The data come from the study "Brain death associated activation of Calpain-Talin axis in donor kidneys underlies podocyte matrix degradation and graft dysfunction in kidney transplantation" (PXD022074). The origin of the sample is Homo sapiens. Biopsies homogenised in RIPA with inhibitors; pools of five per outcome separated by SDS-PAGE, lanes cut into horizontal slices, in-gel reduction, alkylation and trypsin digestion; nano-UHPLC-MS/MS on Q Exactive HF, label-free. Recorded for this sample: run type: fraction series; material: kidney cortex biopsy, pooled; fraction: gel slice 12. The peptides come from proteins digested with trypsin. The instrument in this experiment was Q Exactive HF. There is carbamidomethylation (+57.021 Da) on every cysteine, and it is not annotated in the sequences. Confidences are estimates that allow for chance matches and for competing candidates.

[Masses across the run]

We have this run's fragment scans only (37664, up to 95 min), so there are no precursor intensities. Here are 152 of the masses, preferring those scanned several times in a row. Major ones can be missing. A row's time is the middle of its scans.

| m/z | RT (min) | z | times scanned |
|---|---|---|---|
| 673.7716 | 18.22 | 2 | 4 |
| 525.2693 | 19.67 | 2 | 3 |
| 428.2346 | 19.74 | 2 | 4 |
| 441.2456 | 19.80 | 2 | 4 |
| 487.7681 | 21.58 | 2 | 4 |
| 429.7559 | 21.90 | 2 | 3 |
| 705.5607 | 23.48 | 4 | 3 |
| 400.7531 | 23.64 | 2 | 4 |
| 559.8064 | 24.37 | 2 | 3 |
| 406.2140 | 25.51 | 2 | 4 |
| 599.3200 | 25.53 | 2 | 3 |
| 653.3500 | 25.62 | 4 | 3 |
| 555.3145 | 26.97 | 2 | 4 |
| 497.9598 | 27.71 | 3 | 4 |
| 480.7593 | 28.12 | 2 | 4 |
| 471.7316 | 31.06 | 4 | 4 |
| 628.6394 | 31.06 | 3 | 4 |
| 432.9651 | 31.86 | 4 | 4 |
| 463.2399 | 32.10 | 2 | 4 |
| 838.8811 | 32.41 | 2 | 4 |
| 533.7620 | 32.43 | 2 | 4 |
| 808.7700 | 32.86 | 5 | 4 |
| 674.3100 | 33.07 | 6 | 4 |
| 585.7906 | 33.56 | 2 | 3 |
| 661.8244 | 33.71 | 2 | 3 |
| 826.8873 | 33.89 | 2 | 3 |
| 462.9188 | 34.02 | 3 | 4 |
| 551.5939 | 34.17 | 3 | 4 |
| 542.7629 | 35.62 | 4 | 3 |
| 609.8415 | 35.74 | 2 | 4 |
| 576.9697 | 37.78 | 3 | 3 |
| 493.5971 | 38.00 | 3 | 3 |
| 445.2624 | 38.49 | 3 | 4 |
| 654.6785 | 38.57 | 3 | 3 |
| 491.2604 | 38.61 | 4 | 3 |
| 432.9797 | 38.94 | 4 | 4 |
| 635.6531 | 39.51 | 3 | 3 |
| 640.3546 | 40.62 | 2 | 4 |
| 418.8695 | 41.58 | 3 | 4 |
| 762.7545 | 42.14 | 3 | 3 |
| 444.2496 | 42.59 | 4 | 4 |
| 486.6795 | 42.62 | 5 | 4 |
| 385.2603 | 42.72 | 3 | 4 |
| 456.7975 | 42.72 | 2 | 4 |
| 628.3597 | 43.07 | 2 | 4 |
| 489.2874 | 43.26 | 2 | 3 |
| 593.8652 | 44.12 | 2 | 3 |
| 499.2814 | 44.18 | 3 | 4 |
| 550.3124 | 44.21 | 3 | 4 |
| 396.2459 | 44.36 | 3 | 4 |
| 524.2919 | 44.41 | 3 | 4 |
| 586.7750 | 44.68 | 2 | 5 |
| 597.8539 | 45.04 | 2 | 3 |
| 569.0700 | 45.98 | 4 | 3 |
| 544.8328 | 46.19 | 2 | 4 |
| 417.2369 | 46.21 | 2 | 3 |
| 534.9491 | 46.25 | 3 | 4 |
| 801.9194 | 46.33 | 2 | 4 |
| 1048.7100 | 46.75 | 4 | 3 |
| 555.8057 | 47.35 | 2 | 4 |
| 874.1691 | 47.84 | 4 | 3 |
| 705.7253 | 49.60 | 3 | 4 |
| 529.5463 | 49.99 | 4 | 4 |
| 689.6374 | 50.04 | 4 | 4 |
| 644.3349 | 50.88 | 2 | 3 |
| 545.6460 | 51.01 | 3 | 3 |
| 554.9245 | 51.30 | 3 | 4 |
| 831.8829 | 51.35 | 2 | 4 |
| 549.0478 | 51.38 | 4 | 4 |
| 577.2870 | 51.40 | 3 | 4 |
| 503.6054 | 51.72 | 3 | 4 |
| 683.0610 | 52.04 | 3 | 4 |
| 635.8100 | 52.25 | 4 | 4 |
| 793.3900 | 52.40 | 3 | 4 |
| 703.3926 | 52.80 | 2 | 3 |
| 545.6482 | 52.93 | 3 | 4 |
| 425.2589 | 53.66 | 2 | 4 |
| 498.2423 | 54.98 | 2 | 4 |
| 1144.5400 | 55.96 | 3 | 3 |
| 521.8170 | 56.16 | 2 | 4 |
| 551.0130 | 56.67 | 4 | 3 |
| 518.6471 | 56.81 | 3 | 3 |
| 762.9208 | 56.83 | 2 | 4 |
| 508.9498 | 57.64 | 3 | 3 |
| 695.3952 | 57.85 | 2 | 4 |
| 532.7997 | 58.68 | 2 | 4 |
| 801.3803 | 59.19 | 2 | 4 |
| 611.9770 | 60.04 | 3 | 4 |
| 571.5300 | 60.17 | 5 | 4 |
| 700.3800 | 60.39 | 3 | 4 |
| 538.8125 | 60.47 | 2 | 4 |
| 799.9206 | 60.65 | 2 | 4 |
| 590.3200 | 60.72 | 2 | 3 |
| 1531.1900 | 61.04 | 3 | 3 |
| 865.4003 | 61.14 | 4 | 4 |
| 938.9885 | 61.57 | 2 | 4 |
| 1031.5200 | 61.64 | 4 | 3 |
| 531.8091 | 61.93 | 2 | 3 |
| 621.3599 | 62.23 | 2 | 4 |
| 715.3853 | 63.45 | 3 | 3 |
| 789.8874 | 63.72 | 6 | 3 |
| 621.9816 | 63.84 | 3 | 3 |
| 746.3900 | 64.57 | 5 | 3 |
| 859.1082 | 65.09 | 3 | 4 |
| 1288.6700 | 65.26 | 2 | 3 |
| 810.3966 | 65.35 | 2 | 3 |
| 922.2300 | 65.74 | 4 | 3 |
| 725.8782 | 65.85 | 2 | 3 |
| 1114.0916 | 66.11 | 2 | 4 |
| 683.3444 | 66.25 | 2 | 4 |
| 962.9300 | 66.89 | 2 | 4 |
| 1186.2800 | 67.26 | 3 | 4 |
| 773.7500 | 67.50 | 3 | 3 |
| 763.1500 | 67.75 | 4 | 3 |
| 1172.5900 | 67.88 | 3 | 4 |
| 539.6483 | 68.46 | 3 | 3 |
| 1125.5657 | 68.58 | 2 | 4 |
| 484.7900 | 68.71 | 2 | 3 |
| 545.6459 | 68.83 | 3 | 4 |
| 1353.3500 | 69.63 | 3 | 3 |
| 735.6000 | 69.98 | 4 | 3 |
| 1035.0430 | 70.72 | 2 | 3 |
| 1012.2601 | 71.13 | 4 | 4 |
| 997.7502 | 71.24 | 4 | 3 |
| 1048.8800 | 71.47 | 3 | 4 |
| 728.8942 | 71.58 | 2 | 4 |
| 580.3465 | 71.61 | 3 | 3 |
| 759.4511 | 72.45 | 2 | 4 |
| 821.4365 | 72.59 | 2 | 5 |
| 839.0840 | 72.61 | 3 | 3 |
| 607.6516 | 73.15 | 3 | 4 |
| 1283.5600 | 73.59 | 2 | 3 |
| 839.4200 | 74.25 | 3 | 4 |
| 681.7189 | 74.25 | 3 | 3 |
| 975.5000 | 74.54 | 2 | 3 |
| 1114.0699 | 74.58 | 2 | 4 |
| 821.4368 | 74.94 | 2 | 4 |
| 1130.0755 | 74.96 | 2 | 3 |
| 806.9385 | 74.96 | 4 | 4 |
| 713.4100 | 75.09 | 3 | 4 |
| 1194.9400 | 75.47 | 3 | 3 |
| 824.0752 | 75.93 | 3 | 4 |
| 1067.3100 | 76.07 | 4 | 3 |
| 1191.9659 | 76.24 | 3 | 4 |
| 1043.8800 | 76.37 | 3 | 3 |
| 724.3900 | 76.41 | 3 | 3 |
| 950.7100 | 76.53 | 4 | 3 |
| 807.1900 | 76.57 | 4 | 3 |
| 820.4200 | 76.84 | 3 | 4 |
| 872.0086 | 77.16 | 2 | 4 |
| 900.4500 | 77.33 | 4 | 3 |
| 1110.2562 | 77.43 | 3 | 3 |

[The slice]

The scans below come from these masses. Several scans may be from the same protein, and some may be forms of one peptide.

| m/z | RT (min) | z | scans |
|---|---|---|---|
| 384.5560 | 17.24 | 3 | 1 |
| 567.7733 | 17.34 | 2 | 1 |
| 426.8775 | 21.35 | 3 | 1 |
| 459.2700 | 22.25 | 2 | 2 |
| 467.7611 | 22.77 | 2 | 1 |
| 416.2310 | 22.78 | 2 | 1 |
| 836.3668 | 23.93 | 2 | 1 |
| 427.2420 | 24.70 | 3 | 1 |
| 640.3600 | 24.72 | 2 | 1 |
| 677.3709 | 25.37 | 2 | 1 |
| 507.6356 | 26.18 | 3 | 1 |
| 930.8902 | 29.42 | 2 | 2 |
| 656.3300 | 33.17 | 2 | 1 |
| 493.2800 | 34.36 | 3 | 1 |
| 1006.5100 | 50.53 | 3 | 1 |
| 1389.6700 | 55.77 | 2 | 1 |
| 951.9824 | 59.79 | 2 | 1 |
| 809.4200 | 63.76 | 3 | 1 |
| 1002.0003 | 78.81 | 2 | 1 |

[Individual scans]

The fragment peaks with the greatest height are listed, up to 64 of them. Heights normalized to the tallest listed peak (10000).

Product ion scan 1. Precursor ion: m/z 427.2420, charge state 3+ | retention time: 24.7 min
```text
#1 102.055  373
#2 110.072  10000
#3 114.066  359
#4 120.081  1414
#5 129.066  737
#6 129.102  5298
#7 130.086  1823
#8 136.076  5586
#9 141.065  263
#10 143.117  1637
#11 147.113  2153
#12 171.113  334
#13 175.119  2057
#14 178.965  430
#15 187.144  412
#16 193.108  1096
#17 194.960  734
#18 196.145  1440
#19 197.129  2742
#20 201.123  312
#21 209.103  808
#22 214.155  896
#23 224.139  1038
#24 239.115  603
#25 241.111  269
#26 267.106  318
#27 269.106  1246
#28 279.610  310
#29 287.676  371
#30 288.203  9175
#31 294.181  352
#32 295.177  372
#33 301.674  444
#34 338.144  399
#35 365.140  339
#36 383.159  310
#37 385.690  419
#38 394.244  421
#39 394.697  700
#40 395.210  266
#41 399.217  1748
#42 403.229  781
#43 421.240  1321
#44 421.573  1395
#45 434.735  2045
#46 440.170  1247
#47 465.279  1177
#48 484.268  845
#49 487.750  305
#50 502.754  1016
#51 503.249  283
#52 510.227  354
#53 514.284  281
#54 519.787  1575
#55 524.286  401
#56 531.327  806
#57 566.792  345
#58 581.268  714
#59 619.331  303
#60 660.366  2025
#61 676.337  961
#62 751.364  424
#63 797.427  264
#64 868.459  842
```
Rank 1: QLAVAHEKDIR (prob. 0.99)
Protein: Electron transfer flavoprotein-ubiquinone oxidoreductase, mitochondrial (ETFDH, Q16134)
Fragment assignments: 102.055: imm E, 110.072: imm H, 143.117: AV-CO internal, 171.113: AV internal, 175.119: y1, 209.103: AH internal, 214.155: a2, 224.139: b2-H2O, 239.115: HE-CO internal, 267.106: HE internal, 288.203: y2, 295.177: b3-H2O, 301.674: b6-H2O 2+, 338.144: AHE internal, 394.244: b4-H2O, 399.217: y6 2+, 403.229: y3, 421.240: prec-H2O 3+, 421.573: prec-H2O 3+ 13C, 434.735: y7 2+, 465.279: b5-H2O, 484.268: y8 2+, 487.750: b9-H2O 2+, 510.227: HEKD internal, 519.787: y9 2+, 531.327: y4, 660.366: y5, 797.427: y6, 868.459: y7

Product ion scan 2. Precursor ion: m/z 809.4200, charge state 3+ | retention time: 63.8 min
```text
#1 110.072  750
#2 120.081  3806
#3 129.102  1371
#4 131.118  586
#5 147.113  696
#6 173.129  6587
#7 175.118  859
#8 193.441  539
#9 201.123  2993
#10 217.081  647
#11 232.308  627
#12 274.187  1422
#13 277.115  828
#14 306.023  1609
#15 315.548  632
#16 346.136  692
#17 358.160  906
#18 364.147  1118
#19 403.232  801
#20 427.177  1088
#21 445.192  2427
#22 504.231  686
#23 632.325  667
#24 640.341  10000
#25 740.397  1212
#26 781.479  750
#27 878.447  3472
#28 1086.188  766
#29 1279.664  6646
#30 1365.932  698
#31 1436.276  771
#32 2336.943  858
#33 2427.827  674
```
Rank 1: SLEDLIFESLPENASHKLEVR (prob. 0.90)
Protein: Arginyl-tRNA--protein transferase 1 (ATE1, O95260)
Fragment assignments: 110.072: imm H, 120.081: imm F, 173.129: a2, 175.118: y1, 201.123: b2, 217.081: ES internal, 274.187: y2, 346.136: FES-H2O internal, 358.160: LED internal, 364.147: FES internal, 403.232: y3, 427.177: b4-H2O, 445.192: b4, 640.341: y11 2+, 740.397: y13 2+, 878.447: y15 2+, 1279.664: y11

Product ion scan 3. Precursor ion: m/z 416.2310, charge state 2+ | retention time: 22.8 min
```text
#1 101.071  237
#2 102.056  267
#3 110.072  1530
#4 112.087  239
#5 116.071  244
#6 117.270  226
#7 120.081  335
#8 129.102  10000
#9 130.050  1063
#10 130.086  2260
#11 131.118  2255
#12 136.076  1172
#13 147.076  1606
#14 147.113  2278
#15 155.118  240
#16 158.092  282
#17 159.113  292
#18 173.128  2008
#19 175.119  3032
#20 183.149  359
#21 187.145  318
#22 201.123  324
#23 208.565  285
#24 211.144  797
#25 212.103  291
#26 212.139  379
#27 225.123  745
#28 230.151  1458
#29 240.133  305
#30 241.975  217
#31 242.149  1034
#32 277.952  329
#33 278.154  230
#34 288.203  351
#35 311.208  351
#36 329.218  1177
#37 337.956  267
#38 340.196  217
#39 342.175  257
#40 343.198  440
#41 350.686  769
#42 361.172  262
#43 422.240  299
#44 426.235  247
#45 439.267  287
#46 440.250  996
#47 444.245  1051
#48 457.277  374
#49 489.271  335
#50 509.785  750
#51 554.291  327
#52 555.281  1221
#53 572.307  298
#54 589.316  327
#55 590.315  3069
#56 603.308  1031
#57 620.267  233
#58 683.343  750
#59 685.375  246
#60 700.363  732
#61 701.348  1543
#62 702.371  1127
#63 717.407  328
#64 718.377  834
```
Rank 1: IQTKVDQ (prob. 0.99)
Protein: NADP-dependent malic enzyme (ME1, P48163)
Fragment assignments: 101.071: imm Q, 130.050: y1-NH3, 147.076: y1, 225.123: b2-NH3, 242.149: b2, 311.208: TKV-H2O internal, 329.218: TKV internal, 343.198: b3, 350.686: y6-H2O 2+, 361.172: y3, 444.245: TKVD internal, 457.277: QTKV internal, 489.271: y4, 572.307: y5-H2O, 590.315: y5, 685.375: b6, 700.363: y6-H2O, 701.348: y6-NH3, 718.377: y6

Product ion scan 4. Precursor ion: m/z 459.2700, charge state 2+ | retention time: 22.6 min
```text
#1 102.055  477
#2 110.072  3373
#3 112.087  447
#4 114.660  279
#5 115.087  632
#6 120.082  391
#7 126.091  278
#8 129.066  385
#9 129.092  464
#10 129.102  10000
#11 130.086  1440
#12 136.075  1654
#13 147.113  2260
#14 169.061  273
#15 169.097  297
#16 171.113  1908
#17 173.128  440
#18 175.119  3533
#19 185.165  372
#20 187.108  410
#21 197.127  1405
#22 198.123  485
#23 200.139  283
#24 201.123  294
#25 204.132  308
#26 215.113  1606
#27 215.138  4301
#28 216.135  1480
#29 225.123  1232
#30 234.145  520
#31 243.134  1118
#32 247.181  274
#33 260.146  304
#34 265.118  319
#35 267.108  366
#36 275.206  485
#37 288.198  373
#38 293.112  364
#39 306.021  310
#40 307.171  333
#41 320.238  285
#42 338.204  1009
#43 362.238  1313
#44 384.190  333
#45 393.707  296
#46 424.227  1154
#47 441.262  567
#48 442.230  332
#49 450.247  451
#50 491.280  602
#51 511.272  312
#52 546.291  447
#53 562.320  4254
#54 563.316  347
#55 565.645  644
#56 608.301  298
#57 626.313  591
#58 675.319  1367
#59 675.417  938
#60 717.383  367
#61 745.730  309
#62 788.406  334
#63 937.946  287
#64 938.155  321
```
Rank 1: ELIAESKK (prob. 0.99)
Protein: G-patch domain and KOW motifs-containing protein (GPKOW, Q92917)
Fragment assignments: 102.055: a1, 129.102: y1-H2O, 130.086: y1-NH3, 147.113: y1, 215.138: a2, 225.123: b2-H2O, 243.134: b2, 275.206: y2, 338.204: y6 2+, 362.238: y3, 491.280: y4, 562.320: y5, 675.417: y6

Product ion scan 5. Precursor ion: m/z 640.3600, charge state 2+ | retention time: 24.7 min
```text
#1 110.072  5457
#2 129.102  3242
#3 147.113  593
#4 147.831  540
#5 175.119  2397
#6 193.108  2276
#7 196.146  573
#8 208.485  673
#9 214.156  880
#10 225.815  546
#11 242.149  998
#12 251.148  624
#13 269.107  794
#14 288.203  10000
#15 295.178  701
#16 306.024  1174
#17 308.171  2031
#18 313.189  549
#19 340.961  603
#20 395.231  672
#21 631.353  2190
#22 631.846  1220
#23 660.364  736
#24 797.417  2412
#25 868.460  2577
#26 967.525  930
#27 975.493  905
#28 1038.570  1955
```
The same neutral mass as scan 1, in a different charge state and at about the same time. The peaks in common include that scan's y1, y2, y5, y6 and y7.
Rank 1: QLAVAHEKDIR (prob. 0.99)
Protein: Electron transfer flavoprotein-ubiquinone oxidoreductase, mitochondrial (ETFDH, Q16134)
Fragment assignments: 110.072: imm H, 175.119: y1, 214.156: a2, 242.149: b2, 288.203: y2, 295.178: b3-H2O, 308.171: VAH internal, 313.189: b3, 395.231: b4-NH3, 631.353: prec-H2O 2+, 631.846: prec-NH3 2+, 660.364: y5, 797.417: y6, 868.460: y7, 967.525: y8, 975.493: b9-NH3, 1038.570: y9

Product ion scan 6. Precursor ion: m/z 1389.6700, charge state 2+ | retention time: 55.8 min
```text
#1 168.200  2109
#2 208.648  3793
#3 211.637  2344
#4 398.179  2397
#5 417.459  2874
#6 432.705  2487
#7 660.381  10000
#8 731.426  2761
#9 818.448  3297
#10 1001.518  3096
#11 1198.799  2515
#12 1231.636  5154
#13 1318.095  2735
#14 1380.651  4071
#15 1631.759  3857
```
Rank 1: TMSIVSYNHLGNNDGENLSAPLQFR at M+1 (prob. 0.50); or TMSIVSYN(+0.98)HLGNNDGENLSAPLQFR (prob. 0.10)
A deamidated peptide is hard to tell from a heavier isotope of the unmodified one.
Protein: Inositol-3-phosphate synthase 1 (ISYNA1, Q9NPH2), if the peptide is right
Fragment assignments, taking the likeliest candidate: 660.381: y5, 818.448: y7, 1231.636: y11, 1380.651: prec-NH3 2+, 1631.759: y15

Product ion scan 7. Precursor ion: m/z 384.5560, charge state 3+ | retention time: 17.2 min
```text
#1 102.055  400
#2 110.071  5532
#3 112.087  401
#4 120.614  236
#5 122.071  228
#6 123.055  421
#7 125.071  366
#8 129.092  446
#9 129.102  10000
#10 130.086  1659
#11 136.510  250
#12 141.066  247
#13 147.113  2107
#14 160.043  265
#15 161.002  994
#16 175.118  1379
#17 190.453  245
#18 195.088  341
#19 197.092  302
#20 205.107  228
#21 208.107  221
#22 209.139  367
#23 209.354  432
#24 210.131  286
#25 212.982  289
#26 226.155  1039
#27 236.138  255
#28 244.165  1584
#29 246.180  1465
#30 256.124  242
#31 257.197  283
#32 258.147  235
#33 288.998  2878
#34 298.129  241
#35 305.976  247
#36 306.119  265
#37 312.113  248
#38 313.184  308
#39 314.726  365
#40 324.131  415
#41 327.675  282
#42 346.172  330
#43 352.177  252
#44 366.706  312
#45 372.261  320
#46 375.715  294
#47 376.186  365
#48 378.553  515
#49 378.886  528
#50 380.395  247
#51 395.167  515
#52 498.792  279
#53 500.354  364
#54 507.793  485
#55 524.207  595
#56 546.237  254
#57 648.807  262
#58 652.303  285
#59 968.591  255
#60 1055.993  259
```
Rank 1: HGEAEKKKPK (prob. 0.99)
Protein: Zinc finger CCCH domain-containing protein 15 (ZC3H15, Q8WU90)
Fragment assignments: 102.055: imm E, 110.071: imm H, 129.102: y1-H2O, 130.086: y1-NH3, 147.113: y1, 195.088: b2, 226.155: y2-H2O, 244.165: y2, 306.119: b3-H2O, 314.726: y5 2+, 324.131: b3, 372.261: y3, 378.553: prec-H2O 3+, 378.886: prec-NH3 3+, 395.167: b4, 498.792: y9-H2O 2+, 500.354: y4, 507.793: y9 2+, 524.207: b5, 652.303: b6

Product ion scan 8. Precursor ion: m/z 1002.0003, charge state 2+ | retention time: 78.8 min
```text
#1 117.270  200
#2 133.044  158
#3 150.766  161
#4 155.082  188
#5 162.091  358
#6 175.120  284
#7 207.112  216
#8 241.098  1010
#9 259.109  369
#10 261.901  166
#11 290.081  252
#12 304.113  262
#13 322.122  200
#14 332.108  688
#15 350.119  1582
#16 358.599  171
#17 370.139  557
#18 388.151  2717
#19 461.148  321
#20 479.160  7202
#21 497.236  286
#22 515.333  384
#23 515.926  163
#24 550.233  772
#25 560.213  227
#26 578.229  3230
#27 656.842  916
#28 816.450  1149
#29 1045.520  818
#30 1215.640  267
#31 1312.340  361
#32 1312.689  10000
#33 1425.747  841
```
Rank 1: (+42.01)-FCEVIPGLNDTAENLLR (prob. 0.90)
Protein: Inositol-3-phosphate synthase 1 (ISYNA1, Q9NPH2)
Fragment assignments: 133.044: imm C(cam), 155.082: PG internal, 162.091: a1, 175.120: y1, 290.081: CE internal, 322.122: a2, 332.108: b2-H2O, 350.119: b2, 461.148: b3-H2O, 479.160: b3, 497.236: PGLND internal, 515.333: y4, 550.233: a4, 560.213: b4-H2O, 578.229: b4, 656.842: y12 2+, 816.450: y7, 1045.520: y9, 1215.640: y11, 1312.689: y12, 1425.747: y13

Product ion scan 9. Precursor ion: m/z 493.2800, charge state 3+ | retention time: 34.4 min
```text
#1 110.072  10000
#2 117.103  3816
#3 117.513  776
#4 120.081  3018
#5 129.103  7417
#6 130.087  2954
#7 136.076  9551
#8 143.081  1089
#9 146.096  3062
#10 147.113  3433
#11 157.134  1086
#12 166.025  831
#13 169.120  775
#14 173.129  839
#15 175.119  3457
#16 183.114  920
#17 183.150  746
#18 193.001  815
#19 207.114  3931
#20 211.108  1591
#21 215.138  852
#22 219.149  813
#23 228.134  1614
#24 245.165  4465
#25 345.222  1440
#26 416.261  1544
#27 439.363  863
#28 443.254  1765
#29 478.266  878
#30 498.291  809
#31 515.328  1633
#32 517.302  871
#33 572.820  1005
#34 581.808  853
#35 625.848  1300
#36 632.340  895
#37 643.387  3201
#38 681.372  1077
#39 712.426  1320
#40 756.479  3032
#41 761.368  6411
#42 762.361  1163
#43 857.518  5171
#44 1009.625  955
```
Rank 1: VQAQGHTLQVAGLR (prob. 0.99)
Protein: Aldehyde dehydrogenase family 16 member A1 (ALDH16A1, Q8IZ83)
Fragment assignments: 110.072: imm H, 175.119: y1, 211.108: b2-NH3, 228.134: b2, 345.222: y3, 416.261: y4, 515.328: y5, 517.302: y10-H2O 2+, 625.848: y12 2+, 643.387: y6, 681.372: y13-NH3 2+, 756.479: y7, 857.518: y8

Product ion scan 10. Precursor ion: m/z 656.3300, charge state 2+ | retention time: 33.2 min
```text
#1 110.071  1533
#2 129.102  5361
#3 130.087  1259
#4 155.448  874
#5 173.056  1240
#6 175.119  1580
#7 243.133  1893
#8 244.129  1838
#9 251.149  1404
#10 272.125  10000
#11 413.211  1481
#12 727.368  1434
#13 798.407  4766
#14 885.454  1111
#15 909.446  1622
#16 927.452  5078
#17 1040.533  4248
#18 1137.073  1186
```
Rank 1: DGVIEASINHEK (prob. 0.99)
Protein: 26S proteasome non-ATPase regulatory subunit 3 (PSMD3, O43242)
Fragment assignments: 110.071: imm H, 129.102: y1-H2O, 130.087: y1-NH3, 173.056: b2, 243.133: IE internal, 244.129: a3, 272.125: b3, 413.211: y3, 727.368: y6, 798.407: y7, 909.446: y8-H2O, 927.452: y8, 1040.533: y9

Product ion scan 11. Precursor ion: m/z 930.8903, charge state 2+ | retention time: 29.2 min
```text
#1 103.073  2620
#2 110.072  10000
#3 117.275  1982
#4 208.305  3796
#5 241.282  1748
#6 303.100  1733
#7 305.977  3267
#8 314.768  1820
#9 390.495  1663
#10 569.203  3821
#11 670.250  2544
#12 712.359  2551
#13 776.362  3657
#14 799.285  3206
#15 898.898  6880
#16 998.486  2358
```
Rank 1: (+42.01)-MEEHTEAGSAPEM(+15.99)GAQK (prob. 0.90)
Protein: Sodium/glucose cotransporter 2 (SLC5A2, P31639)
Fragment assignments: 110.072: imm H, 303.100: b2, 569.203: b4, 670.250: b5, 712.359: y7-CH4SO, 776.362: y7, 898.898: prec-CH4SO 2+, 998.486: y11-CH4SO

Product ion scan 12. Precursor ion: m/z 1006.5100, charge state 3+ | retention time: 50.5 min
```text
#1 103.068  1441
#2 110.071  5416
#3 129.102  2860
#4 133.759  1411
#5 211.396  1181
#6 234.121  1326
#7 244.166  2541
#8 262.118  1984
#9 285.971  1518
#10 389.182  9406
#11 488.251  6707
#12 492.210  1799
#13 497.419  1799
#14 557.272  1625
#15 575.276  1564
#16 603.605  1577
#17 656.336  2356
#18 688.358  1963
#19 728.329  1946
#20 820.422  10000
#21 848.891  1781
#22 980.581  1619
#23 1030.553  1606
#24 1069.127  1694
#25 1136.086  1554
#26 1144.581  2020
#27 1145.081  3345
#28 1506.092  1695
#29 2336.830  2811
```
Rank 1: none found

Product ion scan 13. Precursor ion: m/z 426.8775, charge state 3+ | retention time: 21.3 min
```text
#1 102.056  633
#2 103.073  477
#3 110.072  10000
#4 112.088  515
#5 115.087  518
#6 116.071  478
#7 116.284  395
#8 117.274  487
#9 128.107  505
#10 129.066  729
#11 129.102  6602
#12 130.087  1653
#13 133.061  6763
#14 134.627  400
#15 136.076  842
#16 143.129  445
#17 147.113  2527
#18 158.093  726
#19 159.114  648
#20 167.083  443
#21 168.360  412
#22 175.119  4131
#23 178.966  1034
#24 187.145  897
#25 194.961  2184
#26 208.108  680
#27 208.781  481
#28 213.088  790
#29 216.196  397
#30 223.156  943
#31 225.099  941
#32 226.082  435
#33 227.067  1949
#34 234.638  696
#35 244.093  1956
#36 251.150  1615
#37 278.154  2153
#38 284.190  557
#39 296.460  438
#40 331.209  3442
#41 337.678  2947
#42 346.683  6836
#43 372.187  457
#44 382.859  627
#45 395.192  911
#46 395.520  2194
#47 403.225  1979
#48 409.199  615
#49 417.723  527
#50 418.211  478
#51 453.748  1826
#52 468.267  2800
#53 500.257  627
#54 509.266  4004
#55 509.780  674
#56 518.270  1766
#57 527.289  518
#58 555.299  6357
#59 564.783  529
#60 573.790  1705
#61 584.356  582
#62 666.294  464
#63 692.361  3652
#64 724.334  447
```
Rank 1: DQETLHSHGVR (prob. 0.99)
Protein: RanBP-type and C3HC4-type zinc finger-containing protein 1 (RBCK1, Q9BYM8)
Fragment assignments: 102.056: imm E, 110.072: imm H, 112.088: imm R-NH3, 158.093: y1-NH3, 175.119: y1, 223.156: LH-CO internal, 225.099: HS internal, 226.082: b2-H2O, 227.067: b2-NH3, 234.638: y4 2+, 244.093: b2, 251.150: LH internal, 278.154: y5 2+, 331.209: y3, 337.678: y6-H2O 2+, 346.683: y6 2+, 403.225: y7 2+, 453.748: y8 2+, 468.267: y4, 509.266: y9-H2O 2+, 518.270: y9 2+, 555.299: y5, 573.790: y10-NH3 2+, 692.361: y6, 724.334: b6

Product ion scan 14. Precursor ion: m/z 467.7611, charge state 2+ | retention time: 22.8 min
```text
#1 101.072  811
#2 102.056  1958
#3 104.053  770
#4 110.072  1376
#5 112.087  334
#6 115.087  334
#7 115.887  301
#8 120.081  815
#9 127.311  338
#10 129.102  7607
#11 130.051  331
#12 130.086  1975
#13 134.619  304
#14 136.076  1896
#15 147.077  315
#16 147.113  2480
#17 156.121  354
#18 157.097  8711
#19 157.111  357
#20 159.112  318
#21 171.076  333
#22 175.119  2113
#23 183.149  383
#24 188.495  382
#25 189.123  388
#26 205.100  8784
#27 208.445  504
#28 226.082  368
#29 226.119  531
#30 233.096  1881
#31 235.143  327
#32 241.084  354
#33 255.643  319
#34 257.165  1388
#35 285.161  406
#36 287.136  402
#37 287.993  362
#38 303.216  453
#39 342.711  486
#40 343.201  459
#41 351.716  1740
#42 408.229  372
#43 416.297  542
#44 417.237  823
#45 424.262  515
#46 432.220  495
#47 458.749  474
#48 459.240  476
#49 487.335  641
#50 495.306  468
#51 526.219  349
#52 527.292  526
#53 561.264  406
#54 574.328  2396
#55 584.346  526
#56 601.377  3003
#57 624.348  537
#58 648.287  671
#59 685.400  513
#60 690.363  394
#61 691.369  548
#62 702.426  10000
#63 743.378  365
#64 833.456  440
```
Rank 1: TMTNALRK (prob. 0.99)
Protein: 26S proteasome non-ATPase regulatory subunit 3 (PSMD3, O43242)
Fragment assignments: 104.053: imm M, 112.087: imm R-NH3, 129.102: y1-H2O, 130.086: y1-NH3, 147.113: y1, 205.100: a2, 233.096: b2, 287.136: TNA internal, 303.216: y2, 342.711: y6-H2O 2+, 343.201: y6-NH3 2+, 351.716: y6 2+, 408.229: y7-H2O 2+, 416.297: y3, 417.237: y7 2+, 458.749: prec-H2O 2+, 487.335: y4, 584.346: y5-NH3, 601.377: y5, 685.400: y6-NH3, 702.426: y6

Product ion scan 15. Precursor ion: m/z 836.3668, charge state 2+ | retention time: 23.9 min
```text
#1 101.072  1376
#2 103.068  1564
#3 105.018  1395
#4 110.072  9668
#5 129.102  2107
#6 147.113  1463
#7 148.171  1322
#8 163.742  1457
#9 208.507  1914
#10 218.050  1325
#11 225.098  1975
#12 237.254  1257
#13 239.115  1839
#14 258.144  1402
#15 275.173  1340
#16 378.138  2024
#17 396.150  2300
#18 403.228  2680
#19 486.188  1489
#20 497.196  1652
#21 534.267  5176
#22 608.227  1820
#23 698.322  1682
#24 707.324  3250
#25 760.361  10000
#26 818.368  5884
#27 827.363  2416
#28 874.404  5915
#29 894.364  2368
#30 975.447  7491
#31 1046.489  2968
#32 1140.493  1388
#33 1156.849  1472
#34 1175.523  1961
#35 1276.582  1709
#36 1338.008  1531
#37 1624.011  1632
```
Rank 1: EEHTEAGSAPEMGAQK (prob. 0.99)
Protein: Sodium/glucose cotransporter 2 (SLC5A2, P31639)
Fragment assignments: 110.072: imm H, 129.102: y1-H2O, 147.113: y1, 239.115: HT internal, 258.144: y2-NH3, 275.173: y2, 378.138: b3-H2O, 396.150: b3, 403.228: y4, 497.196: b4, 534.267: y5, 608.227: b5-H2O, 698.322: y14-H2O 2+, 707.324: y14 2+, 760.361: y7, 827.363: prec-H2O 2+, 894.364: b9-H2O, 975.447: y10, 1046.489: y11, 1175.523: y12, 1276.582: y13

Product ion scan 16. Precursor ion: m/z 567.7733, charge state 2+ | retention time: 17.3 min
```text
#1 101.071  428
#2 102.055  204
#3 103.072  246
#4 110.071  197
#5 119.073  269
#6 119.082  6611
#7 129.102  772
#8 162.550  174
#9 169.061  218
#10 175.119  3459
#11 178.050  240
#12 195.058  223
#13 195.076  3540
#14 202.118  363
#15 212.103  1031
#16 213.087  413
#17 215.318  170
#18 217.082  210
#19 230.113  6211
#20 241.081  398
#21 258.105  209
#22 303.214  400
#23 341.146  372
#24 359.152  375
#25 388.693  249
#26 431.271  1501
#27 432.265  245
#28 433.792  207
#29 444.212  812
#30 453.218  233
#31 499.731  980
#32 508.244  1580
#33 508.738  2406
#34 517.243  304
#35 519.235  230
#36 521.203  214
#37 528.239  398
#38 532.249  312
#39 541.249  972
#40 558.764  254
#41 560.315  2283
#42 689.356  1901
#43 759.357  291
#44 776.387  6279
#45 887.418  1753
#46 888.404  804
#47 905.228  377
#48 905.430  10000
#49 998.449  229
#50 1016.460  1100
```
Rank 1: TQESEEQKR (prob. 0.99)
Protein: Glutamate dehydrogenase 2, mitochondrial (GLUD2, P49448)
Fragment assignments: 101.071: imm Q, 102.055: imm E, 175.119: y1, 202.118: a2, 212.103: b2-H2O, 213.087: b2-NH3, 217.082: ES internal, 230.113: b2, 258.105: QE internal, 303.214: y2, 341.146: b3-H2O, 359.152: b3, 388.693: y6 2+, 431.271: y3, 444.212: y7-H2O 2+, 453.218: y7 2+, 508.244: y8-H2O 2+, 508.738: y8-NH3 2+, 517.243: y8 2+, 558.764: prec-H2O 2+, 560.315: y4, 689.356: y5, 759.357: y6-NH3, 776.387: y6, 887.418: y7-H2O, 888.404: y7-NH3, 905.430: y7, 1016.460: y8-NH3

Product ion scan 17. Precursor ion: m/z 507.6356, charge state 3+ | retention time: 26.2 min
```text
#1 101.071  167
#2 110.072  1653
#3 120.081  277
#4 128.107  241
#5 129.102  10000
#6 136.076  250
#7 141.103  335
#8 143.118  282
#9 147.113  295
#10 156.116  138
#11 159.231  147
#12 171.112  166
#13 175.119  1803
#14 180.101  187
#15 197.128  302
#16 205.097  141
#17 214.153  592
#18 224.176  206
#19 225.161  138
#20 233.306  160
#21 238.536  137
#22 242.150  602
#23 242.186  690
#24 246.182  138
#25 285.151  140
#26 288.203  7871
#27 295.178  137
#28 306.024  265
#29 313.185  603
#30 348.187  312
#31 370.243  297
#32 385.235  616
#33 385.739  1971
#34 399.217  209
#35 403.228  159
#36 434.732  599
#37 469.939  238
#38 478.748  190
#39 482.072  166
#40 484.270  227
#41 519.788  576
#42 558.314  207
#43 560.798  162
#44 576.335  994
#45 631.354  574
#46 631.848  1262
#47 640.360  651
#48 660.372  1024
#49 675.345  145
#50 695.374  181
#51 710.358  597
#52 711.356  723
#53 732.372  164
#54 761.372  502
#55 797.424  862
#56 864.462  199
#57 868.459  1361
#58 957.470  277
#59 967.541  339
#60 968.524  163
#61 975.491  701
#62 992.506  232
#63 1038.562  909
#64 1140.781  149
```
Relative to scan 5, this peptide measures about 241.18 Da heavier. Shared peaks include scan 5's y1, y2, y5, y6, y7, y8 and y9.
Rank 1: LKQLAVAHEKDIR (prob. 0.98)
Protein: Electron transfer flavoprotein-ubiquinone oxidoreductase, mitochondrial (ETFDH, Q16134)
Fragment assignments: 101.071: imm Q, 110.072: imm H, 143.118: AV-CO internal, 171.112: AV internal, 175.119: y1, 214.153: QL-CO internal, 224.176: b2-H2O, 225.161: b2-NH3, 242.150: QL internal, 242.186: b2, 288.203: y2, 313.185: QLA internal, 370.243: b3, 399.217: y6 2+, 403.228: y3, 434.732: y7 2+, 469.939: y12 3+, 484.270: y8 2+, 519.788: y9 2+, 576.335: y10 2+, 631.354: y11-H2O 2+, 631.848: y11-NH3 2+, 640.360: y11 2+, 660.372: y5, 797.424: y6, 868.459: y7, 967.541: y8, 1038.562: y9

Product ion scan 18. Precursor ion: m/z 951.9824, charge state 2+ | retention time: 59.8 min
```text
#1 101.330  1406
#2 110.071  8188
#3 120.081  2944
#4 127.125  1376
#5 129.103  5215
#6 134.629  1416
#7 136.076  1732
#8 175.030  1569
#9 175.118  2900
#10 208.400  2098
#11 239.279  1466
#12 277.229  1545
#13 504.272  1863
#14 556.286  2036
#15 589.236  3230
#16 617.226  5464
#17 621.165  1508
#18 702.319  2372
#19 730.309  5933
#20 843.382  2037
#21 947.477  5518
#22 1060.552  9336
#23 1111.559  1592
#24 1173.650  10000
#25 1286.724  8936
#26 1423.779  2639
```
Rank 1: DSNYHLLLSVQESLER (prob. 0.90)
Protein: Glutamate dehydrogenase 2, mitochondrial (GLUD2, P49448)
Fragment assignments: 110.071: imm H, 136.076: imm Y, 175.118: y1, 504.272: y4, 589.236: a5, 617.226: b5, 702.319: a6, 730.309: b6, 843.382: b7, 947.477: y8, 1060.552: y9, 1173.650: y10, 1286.724: y11, 1423.779: y12

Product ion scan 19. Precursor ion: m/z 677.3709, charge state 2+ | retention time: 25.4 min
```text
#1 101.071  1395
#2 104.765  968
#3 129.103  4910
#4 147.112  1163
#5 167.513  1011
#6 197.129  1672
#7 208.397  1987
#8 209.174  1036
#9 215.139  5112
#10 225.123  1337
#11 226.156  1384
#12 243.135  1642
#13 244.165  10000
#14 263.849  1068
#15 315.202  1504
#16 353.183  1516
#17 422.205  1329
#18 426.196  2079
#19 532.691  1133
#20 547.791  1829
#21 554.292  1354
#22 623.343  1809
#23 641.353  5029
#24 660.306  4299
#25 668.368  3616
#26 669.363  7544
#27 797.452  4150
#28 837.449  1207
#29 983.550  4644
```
Rank 1: ELQSVKPQEAPK (prob. 0.99)
Protein: G-patch domain and KOW motifs-containing protein (GPKOW, Q92917)
Fragment assignments: 101.071: imm Q, 129.103: y1-H2O, 147.112: y1, 215.139: a2, 225.123: b2-H2O, 226.156: y2-H2O, 243.135: b2, 244.165: y2, 315.202: y3, 353.183: b3-H2O, 426.196: PQEA internal, 547.791: y10-NH3 2+, 554.292: y5-H2O, 668.368: prec-H2O 2+, 797.452: y7, 983.550: y9

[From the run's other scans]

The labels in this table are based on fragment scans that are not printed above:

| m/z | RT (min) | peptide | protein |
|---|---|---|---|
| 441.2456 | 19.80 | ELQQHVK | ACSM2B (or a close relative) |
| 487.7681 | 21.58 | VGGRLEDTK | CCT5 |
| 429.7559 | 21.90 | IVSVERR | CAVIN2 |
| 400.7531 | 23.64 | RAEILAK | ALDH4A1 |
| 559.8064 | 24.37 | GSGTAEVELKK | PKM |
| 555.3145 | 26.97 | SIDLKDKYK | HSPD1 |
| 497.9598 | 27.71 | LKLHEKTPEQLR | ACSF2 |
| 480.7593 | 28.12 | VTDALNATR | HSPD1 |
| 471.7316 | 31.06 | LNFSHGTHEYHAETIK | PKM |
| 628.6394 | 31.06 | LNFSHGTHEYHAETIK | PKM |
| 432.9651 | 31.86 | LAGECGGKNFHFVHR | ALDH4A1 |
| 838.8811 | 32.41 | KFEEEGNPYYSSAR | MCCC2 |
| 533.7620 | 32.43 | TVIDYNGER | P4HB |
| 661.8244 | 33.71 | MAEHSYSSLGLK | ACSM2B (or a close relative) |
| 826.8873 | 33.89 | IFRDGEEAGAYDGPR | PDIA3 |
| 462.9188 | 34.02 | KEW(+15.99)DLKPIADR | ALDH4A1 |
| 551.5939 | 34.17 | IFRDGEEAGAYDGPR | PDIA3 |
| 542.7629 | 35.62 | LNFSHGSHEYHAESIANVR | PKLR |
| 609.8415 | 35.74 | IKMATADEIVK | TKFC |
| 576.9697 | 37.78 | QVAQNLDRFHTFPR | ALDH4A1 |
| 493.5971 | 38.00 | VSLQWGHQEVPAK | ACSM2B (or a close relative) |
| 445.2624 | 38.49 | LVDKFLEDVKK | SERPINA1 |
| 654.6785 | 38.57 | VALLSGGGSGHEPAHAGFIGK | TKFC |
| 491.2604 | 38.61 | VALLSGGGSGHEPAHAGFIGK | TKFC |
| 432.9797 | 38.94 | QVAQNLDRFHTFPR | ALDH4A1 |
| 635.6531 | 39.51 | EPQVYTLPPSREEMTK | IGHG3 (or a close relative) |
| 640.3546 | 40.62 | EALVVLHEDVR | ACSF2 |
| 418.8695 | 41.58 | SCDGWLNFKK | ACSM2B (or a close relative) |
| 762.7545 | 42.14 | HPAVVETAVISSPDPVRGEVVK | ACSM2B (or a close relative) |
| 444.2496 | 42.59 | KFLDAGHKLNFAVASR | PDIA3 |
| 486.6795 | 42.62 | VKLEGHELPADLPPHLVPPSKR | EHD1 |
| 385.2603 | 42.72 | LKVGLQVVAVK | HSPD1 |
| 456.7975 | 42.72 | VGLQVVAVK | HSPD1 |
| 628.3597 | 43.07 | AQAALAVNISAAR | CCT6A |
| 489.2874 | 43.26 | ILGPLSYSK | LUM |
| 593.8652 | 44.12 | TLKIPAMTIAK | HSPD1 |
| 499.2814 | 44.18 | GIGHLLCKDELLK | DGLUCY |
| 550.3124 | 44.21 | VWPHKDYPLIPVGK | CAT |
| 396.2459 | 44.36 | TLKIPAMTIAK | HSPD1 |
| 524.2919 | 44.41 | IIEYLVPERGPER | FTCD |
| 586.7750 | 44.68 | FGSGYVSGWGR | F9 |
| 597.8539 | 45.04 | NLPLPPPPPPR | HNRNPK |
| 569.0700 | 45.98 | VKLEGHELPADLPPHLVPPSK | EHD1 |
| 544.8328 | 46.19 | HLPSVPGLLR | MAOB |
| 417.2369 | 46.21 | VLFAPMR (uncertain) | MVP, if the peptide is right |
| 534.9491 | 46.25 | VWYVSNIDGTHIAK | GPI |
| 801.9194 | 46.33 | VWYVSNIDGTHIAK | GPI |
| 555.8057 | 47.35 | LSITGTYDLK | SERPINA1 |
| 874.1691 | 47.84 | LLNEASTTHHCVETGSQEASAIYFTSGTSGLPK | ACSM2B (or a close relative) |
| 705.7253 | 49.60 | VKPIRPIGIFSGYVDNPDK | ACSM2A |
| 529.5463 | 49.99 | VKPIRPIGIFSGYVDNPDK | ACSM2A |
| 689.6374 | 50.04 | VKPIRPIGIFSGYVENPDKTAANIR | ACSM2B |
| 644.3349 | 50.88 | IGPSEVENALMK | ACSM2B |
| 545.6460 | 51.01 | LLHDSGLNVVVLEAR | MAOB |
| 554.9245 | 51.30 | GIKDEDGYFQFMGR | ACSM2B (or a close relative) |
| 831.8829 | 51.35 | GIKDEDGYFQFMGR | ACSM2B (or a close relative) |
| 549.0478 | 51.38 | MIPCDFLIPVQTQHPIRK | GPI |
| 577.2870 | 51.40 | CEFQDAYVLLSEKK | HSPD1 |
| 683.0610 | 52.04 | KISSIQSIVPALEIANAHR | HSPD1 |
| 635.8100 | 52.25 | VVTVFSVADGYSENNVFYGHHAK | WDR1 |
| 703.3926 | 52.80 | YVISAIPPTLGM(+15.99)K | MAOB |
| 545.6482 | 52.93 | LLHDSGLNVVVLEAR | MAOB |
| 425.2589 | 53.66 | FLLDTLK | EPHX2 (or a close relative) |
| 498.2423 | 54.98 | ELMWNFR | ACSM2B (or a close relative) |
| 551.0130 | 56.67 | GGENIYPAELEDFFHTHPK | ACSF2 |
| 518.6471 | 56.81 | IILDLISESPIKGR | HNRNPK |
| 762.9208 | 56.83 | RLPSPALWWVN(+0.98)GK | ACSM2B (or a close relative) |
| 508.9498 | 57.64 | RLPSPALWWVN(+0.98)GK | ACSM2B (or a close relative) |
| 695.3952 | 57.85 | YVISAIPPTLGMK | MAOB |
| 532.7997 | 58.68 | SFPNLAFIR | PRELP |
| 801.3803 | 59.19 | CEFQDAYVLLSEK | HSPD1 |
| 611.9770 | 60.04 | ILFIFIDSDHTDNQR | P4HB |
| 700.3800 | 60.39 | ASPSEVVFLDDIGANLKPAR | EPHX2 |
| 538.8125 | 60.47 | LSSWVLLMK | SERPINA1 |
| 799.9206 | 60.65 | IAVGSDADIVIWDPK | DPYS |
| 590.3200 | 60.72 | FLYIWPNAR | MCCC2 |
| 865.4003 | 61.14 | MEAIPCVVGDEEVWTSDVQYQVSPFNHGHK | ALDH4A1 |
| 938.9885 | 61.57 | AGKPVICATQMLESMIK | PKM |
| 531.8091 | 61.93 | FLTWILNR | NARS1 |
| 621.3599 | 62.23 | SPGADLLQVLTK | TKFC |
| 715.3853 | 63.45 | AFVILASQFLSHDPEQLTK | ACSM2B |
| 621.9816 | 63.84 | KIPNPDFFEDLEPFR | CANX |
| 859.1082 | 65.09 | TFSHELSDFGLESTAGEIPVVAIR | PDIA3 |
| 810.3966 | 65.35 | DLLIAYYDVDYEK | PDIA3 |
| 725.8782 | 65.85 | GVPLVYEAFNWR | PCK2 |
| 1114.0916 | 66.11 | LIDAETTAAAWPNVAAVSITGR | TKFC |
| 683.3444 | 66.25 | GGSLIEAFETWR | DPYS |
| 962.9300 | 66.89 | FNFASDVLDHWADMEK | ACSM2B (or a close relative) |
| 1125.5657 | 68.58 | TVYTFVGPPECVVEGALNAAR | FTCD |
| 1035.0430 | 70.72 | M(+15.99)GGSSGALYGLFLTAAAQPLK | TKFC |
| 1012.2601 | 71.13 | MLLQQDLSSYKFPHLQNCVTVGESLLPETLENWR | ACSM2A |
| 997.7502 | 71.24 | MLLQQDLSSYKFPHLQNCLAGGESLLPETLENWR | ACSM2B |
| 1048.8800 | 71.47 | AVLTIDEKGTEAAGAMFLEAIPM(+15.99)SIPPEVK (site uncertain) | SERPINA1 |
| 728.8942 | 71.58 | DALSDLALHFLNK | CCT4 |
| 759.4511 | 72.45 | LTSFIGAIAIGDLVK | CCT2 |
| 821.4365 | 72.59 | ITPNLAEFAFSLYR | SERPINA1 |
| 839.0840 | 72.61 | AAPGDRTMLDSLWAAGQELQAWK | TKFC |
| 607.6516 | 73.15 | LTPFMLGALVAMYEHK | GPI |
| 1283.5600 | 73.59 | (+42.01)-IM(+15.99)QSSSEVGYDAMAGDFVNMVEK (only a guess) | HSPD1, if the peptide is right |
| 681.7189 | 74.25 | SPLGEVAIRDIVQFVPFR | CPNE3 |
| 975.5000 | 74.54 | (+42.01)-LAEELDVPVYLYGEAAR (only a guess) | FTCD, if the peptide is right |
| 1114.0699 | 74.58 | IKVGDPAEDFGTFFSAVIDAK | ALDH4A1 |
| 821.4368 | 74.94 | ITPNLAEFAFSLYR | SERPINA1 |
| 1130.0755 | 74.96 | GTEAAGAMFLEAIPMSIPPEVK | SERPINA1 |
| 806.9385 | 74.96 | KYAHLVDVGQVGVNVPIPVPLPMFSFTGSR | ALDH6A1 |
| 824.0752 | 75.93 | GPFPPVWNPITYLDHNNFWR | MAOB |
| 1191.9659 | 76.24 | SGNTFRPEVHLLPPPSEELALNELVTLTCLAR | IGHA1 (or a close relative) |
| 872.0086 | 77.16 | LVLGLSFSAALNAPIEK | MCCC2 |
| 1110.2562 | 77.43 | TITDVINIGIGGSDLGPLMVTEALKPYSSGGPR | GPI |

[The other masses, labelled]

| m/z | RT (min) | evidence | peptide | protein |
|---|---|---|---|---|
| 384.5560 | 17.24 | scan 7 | HGEAEKKKPK | ZC3H15 |
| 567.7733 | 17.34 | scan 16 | TQESEEQKR | GLUD2 |
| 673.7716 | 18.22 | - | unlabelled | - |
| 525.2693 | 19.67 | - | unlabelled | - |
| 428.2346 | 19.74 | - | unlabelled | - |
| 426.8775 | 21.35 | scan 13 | DQETLHSHGVR | RBCK1 |
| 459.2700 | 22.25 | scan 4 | ELIAESKK | GPKOW |
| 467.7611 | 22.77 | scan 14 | TMTNALRK | PSMD3 |
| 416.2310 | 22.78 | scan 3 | IQTKVDQ | ME1 |
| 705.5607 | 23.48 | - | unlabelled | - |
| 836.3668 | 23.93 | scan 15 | EEHTEAGSAPEMGAQK | SLC5A2 |
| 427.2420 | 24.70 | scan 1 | QLAVAHEKDIR | ETFDH |
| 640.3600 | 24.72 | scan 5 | QLAVAHEKDIR | ETFDH |
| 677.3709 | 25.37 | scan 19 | ELQSVKPQEAPK | GPKOW |
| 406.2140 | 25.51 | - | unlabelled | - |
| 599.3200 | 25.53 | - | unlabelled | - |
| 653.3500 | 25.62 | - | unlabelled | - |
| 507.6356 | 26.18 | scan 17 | LKQLAVAHEKDIR | ETFDH |
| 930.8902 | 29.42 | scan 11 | (+42.01)-MEEHTEAGSAPEM(+15.99)GAQK | SLC5A2 |
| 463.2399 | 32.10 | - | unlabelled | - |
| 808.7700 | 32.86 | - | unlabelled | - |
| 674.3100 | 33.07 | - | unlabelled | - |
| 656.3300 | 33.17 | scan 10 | DGVIEASINHEK | PSMD3 |
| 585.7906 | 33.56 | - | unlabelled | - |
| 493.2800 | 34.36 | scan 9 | VQAQGHTLQVAGLR | ALDH16A1 |
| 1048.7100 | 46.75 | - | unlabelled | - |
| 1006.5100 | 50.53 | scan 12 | unlabelled | - |
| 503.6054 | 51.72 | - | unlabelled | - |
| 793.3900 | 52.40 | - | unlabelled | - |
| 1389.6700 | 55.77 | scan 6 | TMSIVSYNHLGNNDGENLSAPLQFR at M+1 (uncertain) | ISYNA1, if the peptide is right |
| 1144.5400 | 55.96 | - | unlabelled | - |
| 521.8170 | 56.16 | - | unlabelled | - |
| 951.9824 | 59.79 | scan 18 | DSNYHLLLSVQESLER | GLUD2 |
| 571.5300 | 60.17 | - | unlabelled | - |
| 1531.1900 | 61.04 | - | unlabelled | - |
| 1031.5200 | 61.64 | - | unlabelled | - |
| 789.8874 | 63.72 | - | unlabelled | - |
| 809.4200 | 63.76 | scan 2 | SLEDLIFESLPENASHKLEVR | ATE1 |
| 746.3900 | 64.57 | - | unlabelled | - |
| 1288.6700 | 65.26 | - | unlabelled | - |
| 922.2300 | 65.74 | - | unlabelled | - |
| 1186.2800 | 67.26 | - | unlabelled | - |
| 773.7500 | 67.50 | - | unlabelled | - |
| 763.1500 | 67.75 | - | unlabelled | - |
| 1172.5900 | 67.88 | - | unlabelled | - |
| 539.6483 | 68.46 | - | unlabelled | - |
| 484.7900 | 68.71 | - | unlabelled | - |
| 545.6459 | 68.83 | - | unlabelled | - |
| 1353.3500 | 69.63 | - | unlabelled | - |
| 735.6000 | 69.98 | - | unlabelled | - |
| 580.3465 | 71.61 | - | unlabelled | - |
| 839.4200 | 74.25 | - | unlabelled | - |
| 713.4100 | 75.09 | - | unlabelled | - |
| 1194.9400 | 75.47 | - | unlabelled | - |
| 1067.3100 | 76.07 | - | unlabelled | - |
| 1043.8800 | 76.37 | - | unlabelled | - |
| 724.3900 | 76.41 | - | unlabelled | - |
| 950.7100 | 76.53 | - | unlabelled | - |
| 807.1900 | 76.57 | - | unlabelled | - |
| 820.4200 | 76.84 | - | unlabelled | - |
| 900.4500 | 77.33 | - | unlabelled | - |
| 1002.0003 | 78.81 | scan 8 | (+42.01)-FCEVIPGLNDTAENLLR | ISYNA1 |

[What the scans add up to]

- Scans 1, 5 and 17: 2 peptides of Electron transfer flavoprotein-ubiquinone oxidoreductase, mitochondrial (ETFDH, Q16134). These scans cover residues 87-99 of its 617 residues.
- Scans 4 and 19: 2 peptides of G-patch domain and KOW motifs-containing protein (GPKOW, Q92917). These scans cover residues 56-67 and 107-114 of its 476 residues.
- Scans 10 and 14: 2 peptides of 26S proteasome non-ATPase regulatory subunit 3 (PSMD3, O43242). These scans cover residues 308-315 and 444-455 of its 534 residues.
- Scans 11 and 15: 2 peptides of Sodium/glucose cotransporter 2 (SLC5A2, P31639). These scans cover residues 1-17 of its 672 residues.
- Scans 16 and 18: 2 peptides of Glutamate dehydrogenase 2, mitochondrial (GLUD2, P49448). These scans cover residues 91-99 and 461-476 of its 558 residues.